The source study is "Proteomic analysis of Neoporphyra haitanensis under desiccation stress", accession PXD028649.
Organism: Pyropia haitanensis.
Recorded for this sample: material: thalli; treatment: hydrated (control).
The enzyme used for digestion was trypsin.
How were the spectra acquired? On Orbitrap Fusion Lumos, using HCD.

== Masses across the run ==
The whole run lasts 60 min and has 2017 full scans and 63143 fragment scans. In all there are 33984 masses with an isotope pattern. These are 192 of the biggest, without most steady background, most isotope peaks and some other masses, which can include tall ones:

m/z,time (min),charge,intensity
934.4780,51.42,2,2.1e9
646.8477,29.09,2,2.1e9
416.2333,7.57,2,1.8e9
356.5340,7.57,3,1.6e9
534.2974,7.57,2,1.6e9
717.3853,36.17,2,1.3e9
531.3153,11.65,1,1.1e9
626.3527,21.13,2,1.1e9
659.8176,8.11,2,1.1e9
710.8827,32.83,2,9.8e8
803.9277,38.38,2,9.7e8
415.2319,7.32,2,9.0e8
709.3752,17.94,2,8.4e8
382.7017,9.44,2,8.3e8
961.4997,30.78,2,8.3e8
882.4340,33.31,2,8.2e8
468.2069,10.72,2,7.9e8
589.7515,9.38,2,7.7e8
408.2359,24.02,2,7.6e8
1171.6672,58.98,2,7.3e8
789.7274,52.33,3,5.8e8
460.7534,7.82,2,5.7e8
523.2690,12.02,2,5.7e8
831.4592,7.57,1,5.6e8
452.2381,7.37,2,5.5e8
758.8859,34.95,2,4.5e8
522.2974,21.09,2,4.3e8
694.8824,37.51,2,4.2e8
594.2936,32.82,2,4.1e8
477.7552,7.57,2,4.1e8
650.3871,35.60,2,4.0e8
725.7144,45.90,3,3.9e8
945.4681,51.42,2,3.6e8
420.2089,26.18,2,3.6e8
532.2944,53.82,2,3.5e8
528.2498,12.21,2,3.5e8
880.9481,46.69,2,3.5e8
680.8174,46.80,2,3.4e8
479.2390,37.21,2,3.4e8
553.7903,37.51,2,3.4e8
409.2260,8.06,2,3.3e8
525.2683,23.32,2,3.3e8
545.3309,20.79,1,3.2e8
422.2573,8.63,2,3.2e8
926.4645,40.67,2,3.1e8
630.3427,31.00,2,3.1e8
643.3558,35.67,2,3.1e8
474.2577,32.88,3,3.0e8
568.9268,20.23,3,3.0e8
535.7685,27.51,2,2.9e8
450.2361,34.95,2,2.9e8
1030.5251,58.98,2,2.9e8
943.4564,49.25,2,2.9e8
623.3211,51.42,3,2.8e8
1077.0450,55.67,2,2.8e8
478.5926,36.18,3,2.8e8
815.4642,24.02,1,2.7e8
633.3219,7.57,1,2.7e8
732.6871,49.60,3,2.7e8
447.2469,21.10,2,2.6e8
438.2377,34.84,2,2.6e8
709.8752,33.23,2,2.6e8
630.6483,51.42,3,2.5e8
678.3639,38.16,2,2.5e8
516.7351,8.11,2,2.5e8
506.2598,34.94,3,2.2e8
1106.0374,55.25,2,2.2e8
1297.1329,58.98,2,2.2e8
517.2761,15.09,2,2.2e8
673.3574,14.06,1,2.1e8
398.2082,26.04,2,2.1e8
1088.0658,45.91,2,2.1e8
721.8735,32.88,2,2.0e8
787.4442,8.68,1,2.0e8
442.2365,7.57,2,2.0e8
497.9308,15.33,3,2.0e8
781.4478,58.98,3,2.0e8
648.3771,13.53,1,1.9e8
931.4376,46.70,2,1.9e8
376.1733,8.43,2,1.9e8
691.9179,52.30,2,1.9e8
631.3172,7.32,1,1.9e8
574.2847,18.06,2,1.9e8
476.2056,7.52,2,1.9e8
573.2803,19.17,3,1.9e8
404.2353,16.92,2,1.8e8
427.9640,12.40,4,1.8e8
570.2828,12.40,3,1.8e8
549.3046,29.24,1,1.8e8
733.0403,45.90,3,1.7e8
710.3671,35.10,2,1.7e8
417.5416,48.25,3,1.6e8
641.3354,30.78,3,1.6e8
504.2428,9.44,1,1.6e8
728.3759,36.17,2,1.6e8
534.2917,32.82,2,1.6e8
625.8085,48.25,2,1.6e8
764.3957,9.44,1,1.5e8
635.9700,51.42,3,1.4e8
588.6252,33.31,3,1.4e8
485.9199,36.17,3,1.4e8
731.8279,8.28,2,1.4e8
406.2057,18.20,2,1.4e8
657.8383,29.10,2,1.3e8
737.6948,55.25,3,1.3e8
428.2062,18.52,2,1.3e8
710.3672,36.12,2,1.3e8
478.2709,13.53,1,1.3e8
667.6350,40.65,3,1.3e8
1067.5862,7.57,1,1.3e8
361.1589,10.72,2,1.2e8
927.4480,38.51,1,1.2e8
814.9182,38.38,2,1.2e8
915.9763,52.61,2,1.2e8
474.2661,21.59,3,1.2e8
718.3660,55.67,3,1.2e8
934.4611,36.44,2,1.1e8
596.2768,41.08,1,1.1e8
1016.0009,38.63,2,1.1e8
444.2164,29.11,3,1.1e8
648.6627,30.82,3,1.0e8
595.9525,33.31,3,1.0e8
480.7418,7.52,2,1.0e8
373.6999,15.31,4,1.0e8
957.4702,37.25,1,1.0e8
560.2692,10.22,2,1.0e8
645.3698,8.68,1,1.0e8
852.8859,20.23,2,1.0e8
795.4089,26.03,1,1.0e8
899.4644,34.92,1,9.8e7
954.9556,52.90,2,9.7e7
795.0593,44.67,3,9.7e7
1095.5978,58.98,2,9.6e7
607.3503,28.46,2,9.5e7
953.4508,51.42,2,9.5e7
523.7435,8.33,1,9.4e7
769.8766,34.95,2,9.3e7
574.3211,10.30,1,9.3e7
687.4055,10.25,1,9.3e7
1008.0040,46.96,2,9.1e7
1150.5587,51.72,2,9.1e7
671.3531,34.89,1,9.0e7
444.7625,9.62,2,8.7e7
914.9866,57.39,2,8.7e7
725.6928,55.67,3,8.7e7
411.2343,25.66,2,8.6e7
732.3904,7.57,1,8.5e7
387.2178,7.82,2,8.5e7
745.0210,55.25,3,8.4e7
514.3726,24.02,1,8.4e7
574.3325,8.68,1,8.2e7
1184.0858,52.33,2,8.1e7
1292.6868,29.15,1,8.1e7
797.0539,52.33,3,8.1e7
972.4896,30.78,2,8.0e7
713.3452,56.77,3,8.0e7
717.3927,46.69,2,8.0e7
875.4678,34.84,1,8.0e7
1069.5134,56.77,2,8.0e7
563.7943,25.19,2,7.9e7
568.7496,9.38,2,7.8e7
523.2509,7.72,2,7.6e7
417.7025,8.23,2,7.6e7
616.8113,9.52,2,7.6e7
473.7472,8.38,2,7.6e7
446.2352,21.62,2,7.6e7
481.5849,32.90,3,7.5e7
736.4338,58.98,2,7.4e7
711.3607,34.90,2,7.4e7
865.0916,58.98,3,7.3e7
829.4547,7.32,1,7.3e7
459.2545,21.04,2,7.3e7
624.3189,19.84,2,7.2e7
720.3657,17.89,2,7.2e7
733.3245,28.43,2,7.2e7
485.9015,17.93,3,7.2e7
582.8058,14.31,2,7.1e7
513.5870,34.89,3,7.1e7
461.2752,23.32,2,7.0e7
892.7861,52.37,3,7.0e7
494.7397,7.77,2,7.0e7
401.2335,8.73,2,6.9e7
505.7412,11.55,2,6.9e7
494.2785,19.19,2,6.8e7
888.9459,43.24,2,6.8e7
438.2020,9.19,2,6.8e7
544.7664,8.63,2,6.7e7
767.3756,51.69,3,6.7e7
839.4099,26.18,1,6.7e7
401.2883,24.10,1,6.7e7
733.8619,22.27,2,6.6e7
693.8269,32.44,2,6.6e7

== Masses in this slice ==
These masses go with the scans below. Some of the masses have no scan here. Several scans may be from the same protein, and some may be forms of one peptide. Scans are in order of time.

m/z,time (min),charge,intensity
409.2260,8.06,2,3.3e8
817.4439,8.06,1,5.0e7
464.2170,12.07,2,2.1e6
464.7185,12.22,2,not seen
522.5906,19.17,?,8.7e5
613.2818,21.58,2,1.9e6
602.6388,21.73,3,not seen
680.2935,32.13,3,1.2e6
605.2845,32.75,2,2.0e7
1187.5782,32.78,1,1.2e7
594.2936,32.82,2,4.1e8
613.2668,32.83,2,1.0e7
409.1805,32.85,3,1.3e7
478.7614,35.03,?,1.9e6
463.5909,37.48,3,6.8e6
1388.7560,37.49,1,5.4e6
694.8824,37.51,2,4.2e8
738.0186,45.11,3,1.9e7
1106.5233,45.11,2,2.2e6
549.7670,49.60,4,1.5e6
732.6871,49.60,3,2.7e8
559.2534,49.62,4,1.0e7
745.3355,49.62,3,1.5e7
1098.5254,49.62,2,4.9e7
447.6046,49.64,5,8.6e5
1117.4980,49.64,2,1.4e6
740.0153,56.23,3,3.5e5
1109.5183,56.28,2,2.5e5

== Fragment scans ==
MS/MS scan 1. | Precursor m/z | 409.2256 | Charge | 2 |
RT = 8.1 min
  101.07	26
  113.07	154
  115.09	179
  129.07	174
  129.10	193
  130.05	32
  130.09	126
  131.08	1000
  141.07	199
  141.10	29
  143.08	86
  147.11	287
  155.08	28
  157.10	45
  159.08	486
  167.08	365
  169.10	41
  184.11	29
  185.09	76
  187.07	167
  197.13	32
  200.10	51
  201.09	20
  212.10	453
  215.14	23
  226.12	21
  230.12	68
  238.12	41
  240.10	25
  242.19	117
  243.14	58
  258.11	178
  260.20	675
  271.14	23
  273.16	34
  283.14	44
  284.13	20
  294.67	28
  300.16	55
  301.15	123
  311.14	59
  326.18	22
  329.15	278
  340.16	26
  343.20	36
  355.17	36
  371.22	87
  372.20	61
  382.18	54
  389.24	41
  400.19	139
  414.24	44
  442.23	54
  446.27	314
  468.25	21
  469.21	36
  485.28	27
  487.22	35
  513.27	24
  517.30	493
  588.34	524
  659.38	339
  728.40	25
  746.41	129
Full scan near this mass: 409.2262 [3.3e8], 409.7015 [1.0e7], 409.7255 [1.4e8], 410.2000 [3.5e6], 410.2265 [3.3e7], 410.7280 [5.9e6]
Putative peptide: ASAAAGEIK, 99%
Fragment matches:
101.07 internal AG-CO
115.09 internal AA-CO
129.07 internal AG
129.10 y1-H2O
130.09 y1-NH3
131.08 a2
141.07 b2-H2O
143.08 internal AA
147.11 y1
159.08 b2
187.07 internal GE
200.10 internal AAG
212.10 b3-H2O
230.12 b3
240.10 internal AGE-H2O
242.19 y2-H2O
258.11 internal AGE
260.20 y2
271.14 internal AAAG
273.16 a4
283.14 b4-H2O
294.67 y6^2
300.16 internal GEI
301.15 b4
329.15 internal AAGE
389.24 y3
446.27 y4
517.30 y5
588.34 y6
659.38 y7
728.40 y8-H2O
746.41 y8

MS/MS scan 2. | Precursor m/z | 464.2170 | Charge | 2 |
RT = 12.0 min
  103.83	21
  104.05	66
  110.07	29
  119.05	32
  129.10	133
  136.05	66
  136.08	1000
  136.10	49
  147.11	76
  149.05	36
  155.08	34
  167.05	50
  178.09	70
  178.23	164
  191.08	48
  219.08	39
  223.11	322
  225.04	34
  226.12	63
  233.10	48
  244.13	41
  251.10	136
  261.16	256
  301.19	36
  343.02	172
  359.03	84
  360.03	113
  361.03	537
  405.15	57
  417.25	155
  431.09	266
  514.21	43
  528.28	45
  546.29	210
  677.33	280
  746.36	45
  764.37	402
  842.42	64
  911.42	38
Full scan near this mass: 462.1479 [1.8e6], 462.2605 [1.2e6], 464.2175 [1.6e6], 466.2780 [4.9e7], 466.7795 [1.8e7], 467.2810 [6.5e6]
Putative peptide: YSMEGVNK, 99%
Fragment matches:
104.05 immonium M
129.10 y1-H2O
136.08 immonium Y
147.11 y1
219.08 internal SM
223.11 a2
233.10 b2-H2O
244.13 y2-NH3
251.10 b2
261.16 y2
405.15 internal SMEG
417.25 y4
528.28 y5-H2O
546.29 y5
677.33 y6
746.36 y7-H2O
764.37 y7

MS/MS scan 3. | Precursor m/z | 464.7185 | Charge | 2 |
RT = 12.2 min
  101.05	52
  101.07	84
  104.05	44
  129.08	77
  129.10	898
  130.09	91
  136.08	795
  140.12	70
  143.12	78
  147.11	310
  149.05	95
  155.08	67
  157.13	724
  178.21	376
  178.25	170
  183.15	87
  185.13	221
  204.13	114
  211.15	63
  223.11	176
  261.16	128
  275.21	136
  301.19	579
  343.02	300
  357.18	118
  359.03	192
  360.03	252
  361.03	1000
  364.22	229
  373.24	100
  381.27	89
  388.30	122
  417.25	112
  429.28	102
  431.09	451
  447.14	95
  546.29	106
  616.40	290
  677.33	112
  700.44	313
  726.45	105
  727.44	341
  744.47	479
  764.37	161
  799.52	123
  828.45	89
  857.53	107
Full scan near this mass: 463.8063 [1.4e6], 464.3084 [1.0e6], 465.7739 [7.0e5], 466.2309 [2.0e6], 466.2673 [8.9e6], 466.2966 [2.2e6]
Putative peptide: YSMEGVNK isolated at M+1, 95%
Fragment matches:
104.05 immonium M
129.10 y1-H2O
130.09 y1-NH3
136.08 immonium Y
147.11 y1
223.11 a2
261.16 y2
417.25 y4
546.29 y5
677.33 y6
764.37 y7

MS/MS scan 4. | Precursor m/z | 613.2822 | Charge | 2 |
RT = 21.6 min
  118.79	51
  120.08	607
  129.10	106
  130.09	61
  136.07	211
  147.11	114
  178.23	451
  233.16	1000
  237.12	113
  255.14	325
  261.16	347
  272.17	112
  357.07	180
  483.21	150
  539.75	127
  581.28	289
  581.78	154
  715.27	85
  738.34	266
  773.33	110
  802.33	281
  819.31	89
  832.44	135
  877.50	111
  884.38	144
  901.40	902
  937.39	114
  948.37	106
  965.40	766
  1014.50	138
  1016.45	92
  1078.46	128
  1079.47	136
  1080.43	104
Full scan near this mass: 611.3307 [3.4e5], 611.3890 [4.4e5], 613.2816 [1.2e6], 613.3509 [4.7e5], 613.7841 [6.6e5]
Putative peptide: FLYSM[Oxidation]EGVNK + a sodium ion in place of a proton (+21.982 Da) (site open), 90%
Fragment matches:
120.08 immonium F
129.10 y1-H2O
130.09 y1-NH3
136.07 immonium Y
147.11 y1
233.16 a2
261.16 b2
483.21 y8^2
539.75 y9^2
738.34 y7-CH4SO
802.33 y7
901.40 y8-CH4SO
948.37 y8-NH3
965.40 b8
1078.46 y9
1079.47 b9

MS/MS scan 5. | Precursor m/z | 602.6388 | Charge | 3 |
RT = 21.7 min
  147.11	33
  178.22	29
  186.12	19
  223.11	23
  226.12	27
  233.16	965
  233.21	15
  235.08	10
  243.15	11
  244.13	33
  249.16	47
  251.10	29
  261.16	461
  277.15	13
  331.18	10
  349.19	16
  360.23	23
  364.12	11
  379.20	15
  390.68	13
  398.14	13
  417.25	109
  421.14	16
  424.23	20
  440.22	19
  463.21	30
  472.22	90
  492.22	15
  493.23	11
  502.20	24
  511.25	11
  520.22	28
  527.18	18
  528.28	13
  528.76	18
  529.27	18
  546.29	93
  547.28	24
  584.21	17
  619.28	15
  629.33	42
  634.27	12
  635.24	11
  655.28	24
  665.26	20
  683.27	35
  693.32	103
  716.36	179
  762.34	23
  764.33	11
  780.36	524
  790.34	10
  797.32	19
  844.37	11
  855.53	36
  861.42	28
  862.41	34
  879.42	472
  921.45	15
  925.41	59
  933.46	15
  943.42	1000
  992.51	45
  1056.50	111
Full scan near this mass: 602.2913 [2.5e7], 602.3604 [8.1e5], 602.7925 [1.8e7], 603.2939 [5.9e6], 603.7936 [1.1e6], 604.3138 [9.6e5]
Putative peptide: WKERFLYSM[Oxidation]EGVNK isolated at M+3, 99%
Fragment matches:
147.11 y1
223.11 internal YS-CO
235.08 internal SM[Oxidation]
243.15 y2-H2O
244.13 y2-NH3
249.16 internal LY-CO
251.10 internal YS
261.16 y2
277.15 internal LY
360.23 y3
364.12 internal SM[Oxidation]E
390.68 y7^2
398.14 internal YSM[Oxidation]
417.25 y4
421.14 internal SM[Oxidation]EG
424.23 internal FLY
440.22 y8-CH4SO^2
463.21 y8-H2O^2
472.22 y8^2
527.18 internal YSM[Oxidation]E
528.28 y5-H2O
528.76 y9^2
529.27 y5-NH3
546.29 y5
547.28 b8-NH3^2
629.33 y6-CH4SO
693.32 y6
716.36 y7-CH4SO
762.34 y7-H2O
780.36 y7
879.42 y8-CH4SO
925.41 y8-H2O
943.42 y8
992.51 y9-CH4SO
1056.50 y9

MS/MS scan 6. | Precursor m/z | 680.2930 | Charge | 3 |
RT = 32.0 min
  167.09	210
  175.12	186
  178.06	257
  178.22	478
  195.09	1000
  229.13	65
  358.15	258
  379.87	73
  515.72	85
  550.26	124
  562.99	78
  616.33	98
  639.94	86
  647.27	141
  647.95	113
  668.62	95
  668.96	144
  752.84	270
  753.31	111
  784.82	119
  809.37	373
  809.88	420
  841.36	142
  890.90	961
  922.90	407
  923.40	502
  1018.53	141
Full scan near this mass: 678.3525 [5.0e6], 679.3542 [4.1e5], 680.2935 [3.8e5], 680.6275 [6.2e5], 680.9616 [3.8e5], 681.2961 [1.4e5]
Putative peptide: GHYLNVTAATM[Oxidation]EDMYER + a sodium ion in place of a proton (+21.982 Da) (site open), 25%; alternatively GHYLNVTAATMEDM[Oxidation]YER + a sodium ion in place of a proton (+21.982 Da) (site open), 15%; alternatively something else, 60%
The doubt is over which residue is modified.
Fragment matches, assuming the first:
167.09 a2
175.12 y1
195.09 b2
358.15 b3
784.82 y13^2
809.37 y14-CH4SO^2
809.88 y14-CH4SO^2 13C
841.36 y14^2
890.90 y15-CH4SO^2
922.90 y15^2

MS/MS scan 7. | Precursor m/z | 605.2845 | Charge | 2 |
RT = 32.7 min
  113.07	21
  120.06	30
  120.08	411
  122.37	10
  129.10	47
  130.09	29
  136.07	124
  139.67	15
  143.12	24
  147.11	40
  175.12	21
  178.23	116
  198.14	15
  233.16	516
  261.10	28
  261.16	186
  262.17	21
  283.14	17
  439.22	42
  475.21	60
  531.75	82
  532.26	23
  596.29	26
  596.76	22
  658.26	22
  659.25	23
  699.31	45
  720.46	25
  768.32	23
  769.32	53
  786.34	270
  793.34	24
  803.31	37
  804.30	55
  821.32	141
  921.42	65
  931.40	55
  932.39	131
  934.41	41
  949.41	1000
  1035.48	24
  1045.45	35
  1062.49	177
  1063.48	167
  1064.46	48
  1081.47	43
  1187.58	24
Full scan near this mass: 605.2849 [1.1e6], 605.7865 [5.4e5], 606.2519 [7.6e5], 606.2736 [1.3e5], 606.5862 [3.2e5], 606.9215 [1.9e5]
Putative peptide: unassigned

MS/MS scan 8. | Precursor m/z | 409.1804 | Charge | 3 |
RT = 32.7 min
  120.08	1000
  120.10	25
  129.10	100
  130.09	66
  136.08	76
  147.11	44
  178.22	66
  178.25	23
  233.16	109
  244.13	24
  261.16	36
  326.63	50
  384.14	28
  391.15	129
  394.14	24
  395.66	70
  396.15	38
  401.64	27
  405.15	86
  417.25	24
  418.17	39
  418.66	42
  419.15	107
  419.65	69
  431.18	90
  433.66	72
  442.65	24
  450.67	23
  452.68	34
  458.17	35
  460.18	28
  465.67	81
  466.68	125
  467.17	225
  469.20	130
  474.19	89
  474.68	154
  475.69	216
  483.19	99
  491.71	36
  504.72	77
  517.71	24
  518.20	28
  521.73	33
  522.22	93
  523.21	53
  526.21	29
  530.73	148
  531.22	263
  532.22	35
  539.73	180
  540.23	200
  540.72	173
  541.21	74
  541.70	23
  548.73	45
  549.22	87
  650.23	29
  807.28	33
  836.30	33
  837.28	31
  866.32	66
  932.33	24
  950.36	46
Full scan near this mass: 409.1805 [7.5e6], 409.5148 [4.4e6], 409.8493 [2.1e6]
Putative peptide: FLYSMEGVNK plus a calcium ion in place of two protons (+37.947 Da), site not determined, 90%
Fragment matches:
120.08 immonium F
129.10 y1-H2O
130.09 y1-NH3
136.08 immonium Y
147.11 y1
233.16 a2
244.13 y2-NH3
261.16 b2
417.25 y4
474.19 y8-H2O^2
474.68 y8-NH3^2
483.19 y8^2
530.73 y9-H2O^2
531.22 y9-NH3^2
539.73 y9^2
866.32 b7

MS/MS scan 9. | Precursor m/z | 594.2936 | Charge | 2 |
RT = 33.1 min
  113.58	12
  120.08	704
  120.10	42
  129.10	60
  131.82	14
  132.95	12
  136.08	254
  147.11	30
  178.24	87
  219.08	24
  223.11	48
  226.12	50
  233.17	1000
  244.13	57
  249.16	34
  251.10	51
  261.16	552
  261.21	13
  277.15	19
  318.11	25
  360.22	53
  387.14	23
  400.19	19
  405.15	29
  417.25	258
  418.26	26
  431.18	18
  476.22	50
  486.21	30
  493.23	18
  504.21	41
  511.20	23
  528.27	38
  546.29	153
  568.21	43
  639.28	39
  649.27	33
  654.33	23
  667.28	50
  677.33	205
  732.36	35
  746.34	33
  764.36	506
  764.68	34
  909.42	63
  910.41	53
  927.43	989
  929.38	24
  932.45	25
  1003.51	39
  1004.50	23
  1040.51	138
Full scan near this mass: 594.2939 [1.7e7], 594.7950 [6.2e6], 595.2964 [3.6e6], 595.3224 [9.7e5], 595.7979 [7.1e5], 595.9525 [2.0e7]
Compared with scan 8, the neutral mass is about 37.95 Da lighter. Shared peaks include that scan's b2, y1 and y4.
Putative peptide: FLYSMEGVNK, 99%
Fragment matches:
120.08 immonium F
129.10 y1-H2O
136.08 immonium Y
147.11 y1
219.08 internal SM
223.11 internal YS-CO
233.17 a2
244.13 y2-NH3
251.10 internal YS
261.16 b2
318.11 internal MEG
360.22 y3
405.15 internal SMEG
417.25 y4
528.27 y5-H2O
546.29 y5
677.33 y6
746.34 y7-H2O
764.36 y7
909.42 b8-H2O
910.41 y8-NH3
927.43 b8
1040.51 y9

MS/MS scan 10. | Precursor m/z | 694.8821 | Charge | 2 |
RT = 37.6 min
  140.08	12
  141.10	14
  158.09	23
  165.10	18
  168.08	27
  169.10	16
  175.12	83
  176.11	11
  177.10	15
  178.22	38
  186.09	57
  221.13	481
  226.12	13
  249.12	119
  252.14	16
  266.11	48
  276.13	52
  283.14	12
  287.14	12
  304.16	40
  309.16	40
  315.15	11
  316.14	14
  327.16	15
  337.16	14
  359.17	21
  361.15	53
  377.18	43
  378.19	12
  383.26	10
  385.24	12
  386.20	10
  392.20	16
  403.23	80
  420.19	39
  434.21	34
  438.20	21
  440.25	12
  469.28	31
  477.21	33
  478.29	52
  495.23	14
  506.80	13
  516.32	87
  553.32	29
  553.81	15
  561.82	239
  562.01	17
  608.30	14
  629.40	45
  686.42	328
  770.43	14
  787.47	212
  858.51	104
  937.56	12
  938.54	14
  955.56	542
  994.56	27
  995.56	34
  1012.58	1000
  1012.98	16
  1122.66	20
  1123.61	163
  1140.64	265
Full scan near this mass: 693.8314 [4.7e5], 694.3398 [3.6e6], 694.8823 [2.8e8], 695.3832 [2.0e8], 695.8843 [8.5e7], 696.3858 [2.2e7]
Putative peptide: TFQGPATGLIVER, 99%
Fragment matches:
141.10 internal PA-CO
158.09 y1-NH3
169.10 internal PA
175.12 y1
186.09 internal QG
221.13 a2
226.12 internal GPA
249.12 b2
276.13 internal FQ
283.14 internal QGP
287.14 y2-NH3
304.16 y2
327.16 internal GPAT
359.17 b3-H2O
377.18 b3
385.24 internal TGLI
386.20 y3-NH3
403.23 y3
434.21 b4
469.28 y9-H2O^2
478.29 y9^2
506.80 y10^2
516.32 y4
561.82 y11-H2O^2
629.40 y5
686.42 y6
770.43 y7-NH3
787.47 y7
858.51 y8
937.56 y9-H2O
938.54 y9-NH3
955.56 y9
994.56 y10-H2O
995.56 y10-NH3
1012.58 y10
1123.61 y11-NH3
1140.64 y11

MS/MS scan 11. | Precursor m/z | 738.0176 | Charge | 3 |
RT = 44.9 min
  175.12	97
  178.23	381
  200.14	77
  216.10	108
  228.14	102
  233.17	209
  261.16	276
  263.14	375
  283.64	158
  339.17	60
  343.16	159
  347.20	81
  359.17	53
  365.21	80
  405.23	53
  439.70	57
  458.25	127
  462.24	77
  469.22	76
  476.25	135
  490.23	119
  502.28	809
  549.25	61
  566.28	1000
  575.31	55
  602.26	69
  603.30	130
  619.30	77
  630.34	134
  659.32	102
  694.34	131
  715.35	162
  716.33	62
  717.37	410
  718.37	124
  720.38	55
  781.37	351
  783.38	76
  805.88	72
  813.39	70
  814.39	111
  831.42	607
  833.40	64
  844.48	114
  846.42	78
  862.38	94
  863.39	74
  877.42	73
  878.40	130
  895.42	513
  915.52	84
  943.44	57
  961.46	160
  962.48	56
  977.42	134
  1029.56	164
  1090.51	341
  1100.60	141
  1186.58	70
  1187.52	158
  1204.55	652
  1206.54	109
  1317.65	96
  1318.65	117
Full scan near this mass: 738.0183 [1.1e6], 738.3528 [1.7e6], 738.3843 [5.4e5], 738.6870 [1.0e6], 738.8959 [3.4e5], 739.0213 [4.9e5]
Putative peptide: GGLDFLKDDENINSQPFM[Oxidation]R, 99%
Fragment matches:
175.12 y1
200.14 a3
216.10 internal SQ
228.14 b3
233.17 internal FL-CO
261.16 internal FL
283.64 y4^2
343.16 b4
439.70 y7-NH3^2
469.22 y3
490.23 b5
502.28 y4-CH4SO
549.25 y4-NH3
566.28 y4
630.34 y5-CH4SO
659.32 b12^2
694.34 y5
716.33 b13^2
717.37 y6-CH4SO
781.37 y6
846.42 b8
863.39 b16-H2O^2
878.40 y7-NH3
895.42 y7
943.44 b9-H2O
961.46 b9
1090.51 b10
1187.52 b11-NH3
1204.55 b11
1317.65 b12
1318.65 b12 13C

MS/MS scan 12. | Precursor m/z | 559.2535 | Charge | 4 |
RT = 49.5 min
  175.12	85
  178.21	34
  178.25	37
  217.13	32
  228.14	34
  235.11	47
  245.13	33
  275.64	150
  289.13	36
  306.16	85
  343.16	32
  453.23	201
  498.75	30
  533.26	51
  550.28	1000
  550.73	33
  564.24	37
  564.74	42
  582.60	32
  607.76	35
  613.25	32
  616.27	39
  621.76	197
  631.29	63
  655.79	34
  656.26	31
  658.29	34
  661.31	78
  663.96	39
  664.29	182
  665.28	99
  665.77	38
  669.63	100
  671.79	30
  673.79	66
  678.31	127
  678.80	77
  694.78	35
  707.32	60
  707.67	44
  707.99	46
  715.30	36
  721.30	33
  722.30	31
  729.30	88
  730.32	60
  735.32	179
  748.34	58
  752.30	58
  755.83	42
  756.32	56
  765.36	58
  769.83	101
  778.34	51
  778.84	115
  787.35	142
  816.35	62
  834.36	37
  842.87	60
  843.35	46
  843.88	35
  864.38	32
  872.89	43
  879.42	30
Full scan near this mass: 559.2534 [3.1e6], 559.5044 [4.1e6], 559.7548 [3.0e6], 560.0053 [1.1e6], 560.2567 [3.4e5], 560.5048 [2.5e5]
Relative to scan 11, the neutral mass is about 21.95 Da heavier. Recurring here: that scan's b3, b4 and y1.
Putative peptide: GGLDFLKDDENINSQPFMR with a calcium ion in place of two protons (+37.947 Da); the site is not settled, 90%
Fragment matches:
175.12 y1
217.13 internal PF-CO
228.14 b3
245.13 internal PF
275.64 y4^2
289.13 y2-NH3
306.16 y2
343.16 b4
453.23 y3
533.26 y4-NH3
550.28 y4
564.74 b10^2
613.25 b11-NH3^2
621.76 b11^2
631.29 y15^3
661.31 y5-NH3
669.63 y16^3
678.31 b12^2
694.78 y11^2
707.32 y17^3
735.32 b13^2
748.34 y6-NH3
752.30 y12^2
765.36 y6
769.83 b14-H2O^2
778.84 b14^2
816.35 y13^2
834.36 b15-NH3^2
842.87 b15^2
864.38 y14-NH3^2
872.89 y14^2
879.42 y7

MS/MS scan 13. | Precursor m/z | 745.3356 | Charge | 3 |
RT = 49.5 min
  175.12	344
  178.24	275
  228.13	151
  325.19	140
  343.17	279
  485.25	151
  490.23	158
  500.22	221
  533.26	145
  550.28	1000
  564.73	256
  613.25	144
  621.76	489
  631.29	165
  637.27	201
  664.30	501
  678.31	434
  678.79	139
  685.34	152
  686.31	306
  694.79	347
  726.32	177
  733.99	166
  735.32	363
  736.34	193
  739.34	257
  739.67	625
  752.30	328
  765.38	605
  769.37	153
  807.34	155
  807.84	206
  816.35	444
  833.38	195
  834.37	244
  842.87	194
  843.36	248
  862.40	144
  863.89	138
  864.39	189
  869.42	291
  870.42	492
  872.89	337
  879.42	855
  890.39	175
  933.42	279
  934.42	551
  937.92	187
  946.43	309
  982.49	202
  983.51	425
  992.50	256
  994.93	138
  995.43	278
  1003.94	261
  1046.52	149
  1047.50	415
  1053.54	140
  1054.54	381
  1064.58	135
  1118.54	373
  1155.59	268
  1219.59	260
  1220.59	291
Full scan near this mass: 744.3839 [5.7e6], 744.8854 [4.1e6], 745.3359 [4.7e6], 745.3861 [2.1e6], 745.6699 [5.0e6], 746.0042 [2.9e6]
Same neutral mass as scan 12, in a different charge state and at about the same time. A modification may sit on another residue here, which would move the fragments between the two sites. The peaks in common include that scan's y1, y4, y6, y7, y11^2, y12^2, y13^2 and y14^2.
Putative peptide: GGLDFLKDDENINSQPFMR with a calcium ion in place of two protons (+37.947 Da); the site is not settled, 90%
Fragment matches:
175.12 y1
228.13 b3
343.17 b4
490.23 b5
500.22 b9^2
533.26 y4-NH3
550.28 y4
564.73 b10^2
613.25 b11-NH3^2
621.76 b11^2
694.79 y11^2
726.32 b13-H2O^2
735.32 b13^2
739.34 precursor-H2O^3
739.67 precursor-NH3^3
752.30 y12^2
765.38 y6
807.34 y13-H2O^2
807.84 y13-NH3^2
816.35 y13^2
842.87 b15^2
862.40 y7-NH3
863.89 y14-H2O^2
864.39 y14-NH3^2
872.89 y14^2
879.42 y7
937.92 y15-NH3^2
946.43 y15^2
992.50 y8
994.93 y16-H2O^2
995.43 y16-NH3^2
1003.94 y16^2

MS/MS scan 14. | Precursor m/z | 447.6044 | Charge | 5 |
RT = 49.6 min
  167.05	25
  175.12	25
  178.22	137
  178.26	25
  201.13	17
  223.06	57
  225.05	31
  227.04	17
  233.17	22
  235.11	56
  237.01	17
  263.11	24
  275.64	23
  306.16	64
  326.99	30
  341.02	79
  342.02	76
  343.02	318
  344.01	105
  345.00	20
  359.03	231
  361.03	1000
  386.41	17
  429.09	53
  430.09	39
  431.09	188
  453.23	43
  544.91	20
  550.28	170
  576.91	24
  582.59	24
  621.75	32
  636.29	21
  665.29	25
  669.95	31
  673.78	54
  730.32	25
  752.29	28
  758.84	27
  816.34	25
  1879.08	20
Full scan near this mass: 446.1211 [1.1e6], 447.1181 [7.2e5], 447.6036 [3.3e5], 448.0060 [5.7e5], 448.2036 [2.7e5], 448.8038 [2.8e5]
Putative peptide: GGLDFLKDDENINSQPFMR with a calcium ion in place of two protons (+37.947 Da); the site is not settled, 40%; alternatively something else, 60%
Fragment matches:
175.12 y1
275.64 y4^2
306.16 y2
453.23 y3
550.28 y4
621.75 b11^2
752.29 y12^2
816.34 y13^2

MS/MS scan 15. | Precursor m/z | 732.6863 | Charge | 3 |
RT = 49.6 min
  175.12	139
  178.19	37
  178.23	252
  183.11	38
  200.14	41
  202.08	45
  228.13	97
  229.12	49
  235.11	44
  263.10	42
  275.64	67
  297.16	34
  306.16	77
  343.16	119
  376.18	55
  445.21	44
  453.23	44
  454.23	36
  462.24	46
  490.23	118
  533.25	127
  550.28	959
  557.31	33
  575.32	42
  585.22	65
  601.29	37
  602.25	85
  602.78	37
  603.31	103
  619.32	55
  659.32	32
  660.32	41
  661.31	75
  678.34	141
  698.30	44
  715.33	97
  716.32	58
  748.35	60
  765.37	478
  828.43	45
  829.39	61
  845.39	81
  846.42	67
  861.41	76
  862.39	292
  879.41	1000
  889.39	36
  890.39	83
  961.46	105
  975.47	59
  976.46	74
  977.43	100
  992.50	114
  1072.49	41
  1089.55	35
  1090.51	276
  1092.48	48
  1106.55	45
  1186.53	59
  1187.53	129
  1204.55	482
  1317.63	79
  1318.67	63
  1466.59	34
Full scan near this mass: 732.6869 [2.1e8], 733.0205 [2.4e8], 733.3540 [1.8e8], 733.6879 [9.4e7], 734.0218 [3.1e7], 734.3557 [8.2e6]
Relative to scan 11, this peptide measures about 15.99 Da lighter. The peaks in common include that scan's b4, b5, b9, b10, b11, b12, b12^2 and y1. Moved by the same mass, divided by the ion's charge: that scan's y3 to 453.23, y4 to 550.28, y4^2 to 275.64, y5 to 678.34, y6 to 765.37.
Putative peptide: GGLDFLKDDENINSQPFMR, 99%
Fragment matches:
175.12 y1
200.14 a3
202.08 internal NS
228.13 b3
229.12 internal LD
235.11 internal DF-CO
263.10 internal DF
275.64 y4^2
306.16 y2
343.16 b4
453.23 y3
462.24 a5
490.23 b5
533.25 y4-NH3
550.28 y4
575.32 a6
602.78 b11^2
603.31 b6
659.32 b12^2
661.31 y5-NH3
678.34 y5
748.35 y6-NH3
765.37 y6
828.43 b8-H2O
845.39 y14-NH3^2
861.41 y7-H2O
862.39 y7-NH3
879.41 y7
961.46 b9
975.47 y8-NH3
976.46 y16-NH3^2
992.50 y8
1072.49 b10-H2O
1090.51 b10
1106.55 y9
1186.53 b11-H2O
1187.53 b11-NH3
1204.55 b11
1317.63 b12

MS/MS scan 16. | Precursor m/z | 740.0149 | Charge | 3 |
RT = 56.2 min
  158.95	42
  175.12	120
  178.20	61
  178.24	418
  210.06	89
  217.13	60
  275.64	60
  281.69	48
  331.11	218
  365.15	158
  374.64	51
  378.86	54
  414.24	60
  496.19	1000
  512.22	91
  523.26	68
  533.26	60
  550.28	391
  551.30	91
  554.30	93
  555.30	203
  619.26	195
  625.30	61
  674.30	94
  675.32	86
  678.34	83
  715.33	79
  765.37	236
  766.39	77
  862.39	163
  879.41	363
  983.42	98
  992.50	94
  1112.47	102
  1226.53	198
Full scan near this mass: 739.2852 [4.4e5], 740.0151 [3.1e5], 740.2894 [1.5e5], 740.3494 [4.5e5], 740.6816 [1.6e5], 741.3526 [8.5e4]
Compared with scan 15, this peptide measures about 21.99 Da heavier. The peaks in common include scan 15's y1, y4, y4^2, y5, y6, y7 and y8. Moved by the same mass: that scan's b4 to 365.15, b5 to 512.22, b6 to 625.30, b10 to 1112.47, b11 to 1226.53.
Putative peptide: GGLDFLKDDENINSQPFMR with a sodium ion in place of a proton (+21.982 Da); the site is not settled, 90%
Fragment matches:
175.12 y1
275.64 y4^2
365.15 b4
512.22 b5
533.26 y4-NH3
550.28 y4
625.30 b6
678.34 y5
765.37 y6
862.39 y7-NH3
879.41 y7
992.50 y8
1112.47 b10
1226.53 b11

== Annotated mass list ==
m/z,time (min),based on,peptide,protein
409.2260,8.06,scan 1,ASAAAGEIK,rbcL
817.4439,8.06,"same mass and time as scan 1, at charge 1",ASAAAGEIK,rbcL
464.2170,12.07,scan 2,YSMEGVNK,rbcL
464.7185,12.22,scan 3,YSMEGVNK isolated at M+1,rbcL
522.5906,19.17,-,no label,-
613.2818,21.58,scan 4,"FLYSM[Oxidation]EGVNK plus a sodium ion in place of a proton (+21.982 Da), site not determined",rbcL
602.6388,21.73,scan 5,WKERFLYSM[Oxidation]EGVNK isolated at M+3,rbcL
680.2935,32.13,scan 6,"GHYLNVTAATM[Oxidation]EDMYER and a sodium ion in place of a proton (+21.982 Da), position not fixed by the fragments (only a guess)","rbcL, if the peptide is right"
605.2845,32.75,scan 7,no label,-
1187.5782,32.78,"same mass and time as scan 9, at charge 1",FLYSMEGVNK,rbcL
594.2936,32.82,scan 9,FLYSMEGVNK,rbcL
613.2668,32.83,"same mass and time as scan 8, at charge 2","FLYSMEGVNK plus a calcium ion in place of two protons (+37.947 Da), site not determined",rbcL
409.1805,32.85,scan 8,FLYSMEGVNK with a calcium ion in place of two protons (+37.947 Da) (unlocalised),rbcL
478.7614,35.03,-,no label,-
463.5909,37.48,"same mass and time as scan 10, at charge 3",TFQGPATGLIVER,rbcL
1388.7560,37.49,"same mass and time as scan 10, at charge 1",TFQGPATGLIVER,rbcL
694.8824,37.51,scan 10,TFQGPATGLIVER,rbcL
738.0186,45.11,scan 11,GGLDFLKDDENINSQPFM[Oxidation]R,rbcL
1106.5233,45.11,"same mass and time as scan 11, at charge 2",GGLDFLKDDENINSQPFM[Oxidation]R,rbcL
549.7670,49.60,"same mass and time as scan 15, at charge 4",GGLDFLKDDENINSQPFMR,rbcL
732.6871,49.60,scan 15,GGLDFLKDDENINSQPFMR,rbcL
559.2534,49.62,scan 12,GGLDFLKDDENINSQPFMR with a calcium ion in place of two protons (+37.947 Da); the site is not settled,rbcL
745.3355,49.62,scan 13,"GGLDFLKDDENINSQPFMR, carrying a calcium ion in place of two protons (+37.947 Da) at an undetermined site",rbcL
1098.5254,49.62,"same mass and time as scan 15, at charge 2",GGLDFLKDDENINSQPFMR,rbcL
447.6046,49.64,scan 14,"GGLDFLKDDENINSQPFMR and a calcium ion in place of two protons (+37.947 Da), position not fixed by the fragments (only a guess)","rbcL, if the peptide is right"
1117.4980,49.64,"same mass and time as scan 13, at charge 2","GGLDFLKDDENINSQPFMR, carrying a calcium ion in place of two protons (+37.947 Da) at an undetermined site",rbcL
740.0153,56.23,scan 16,GGLDFLKDDENINSQPFMR with a sodium ion in place of a proton (+21.982 Da); the site is not settled,rbcL
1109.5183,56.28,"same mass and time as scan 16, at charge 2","GGLDFLKDDENINSQPFMR, carrying a sodium ion in place of a proton (+21.982 Da) at an undetermined site",rbcL

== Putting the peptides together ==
- Scans 1, 2, 3, 4, 5, 8, 9, 10, 11, 12, 13, 15 and 16: 6 peptides of Ribulose bisphosphate carboxylase large chain (rbcL, Q760R5, Pyropia haitanensis). These scans cover residues 151-163 and 199-240 of its 488 residues. Scans 6 and 14 may belong here too.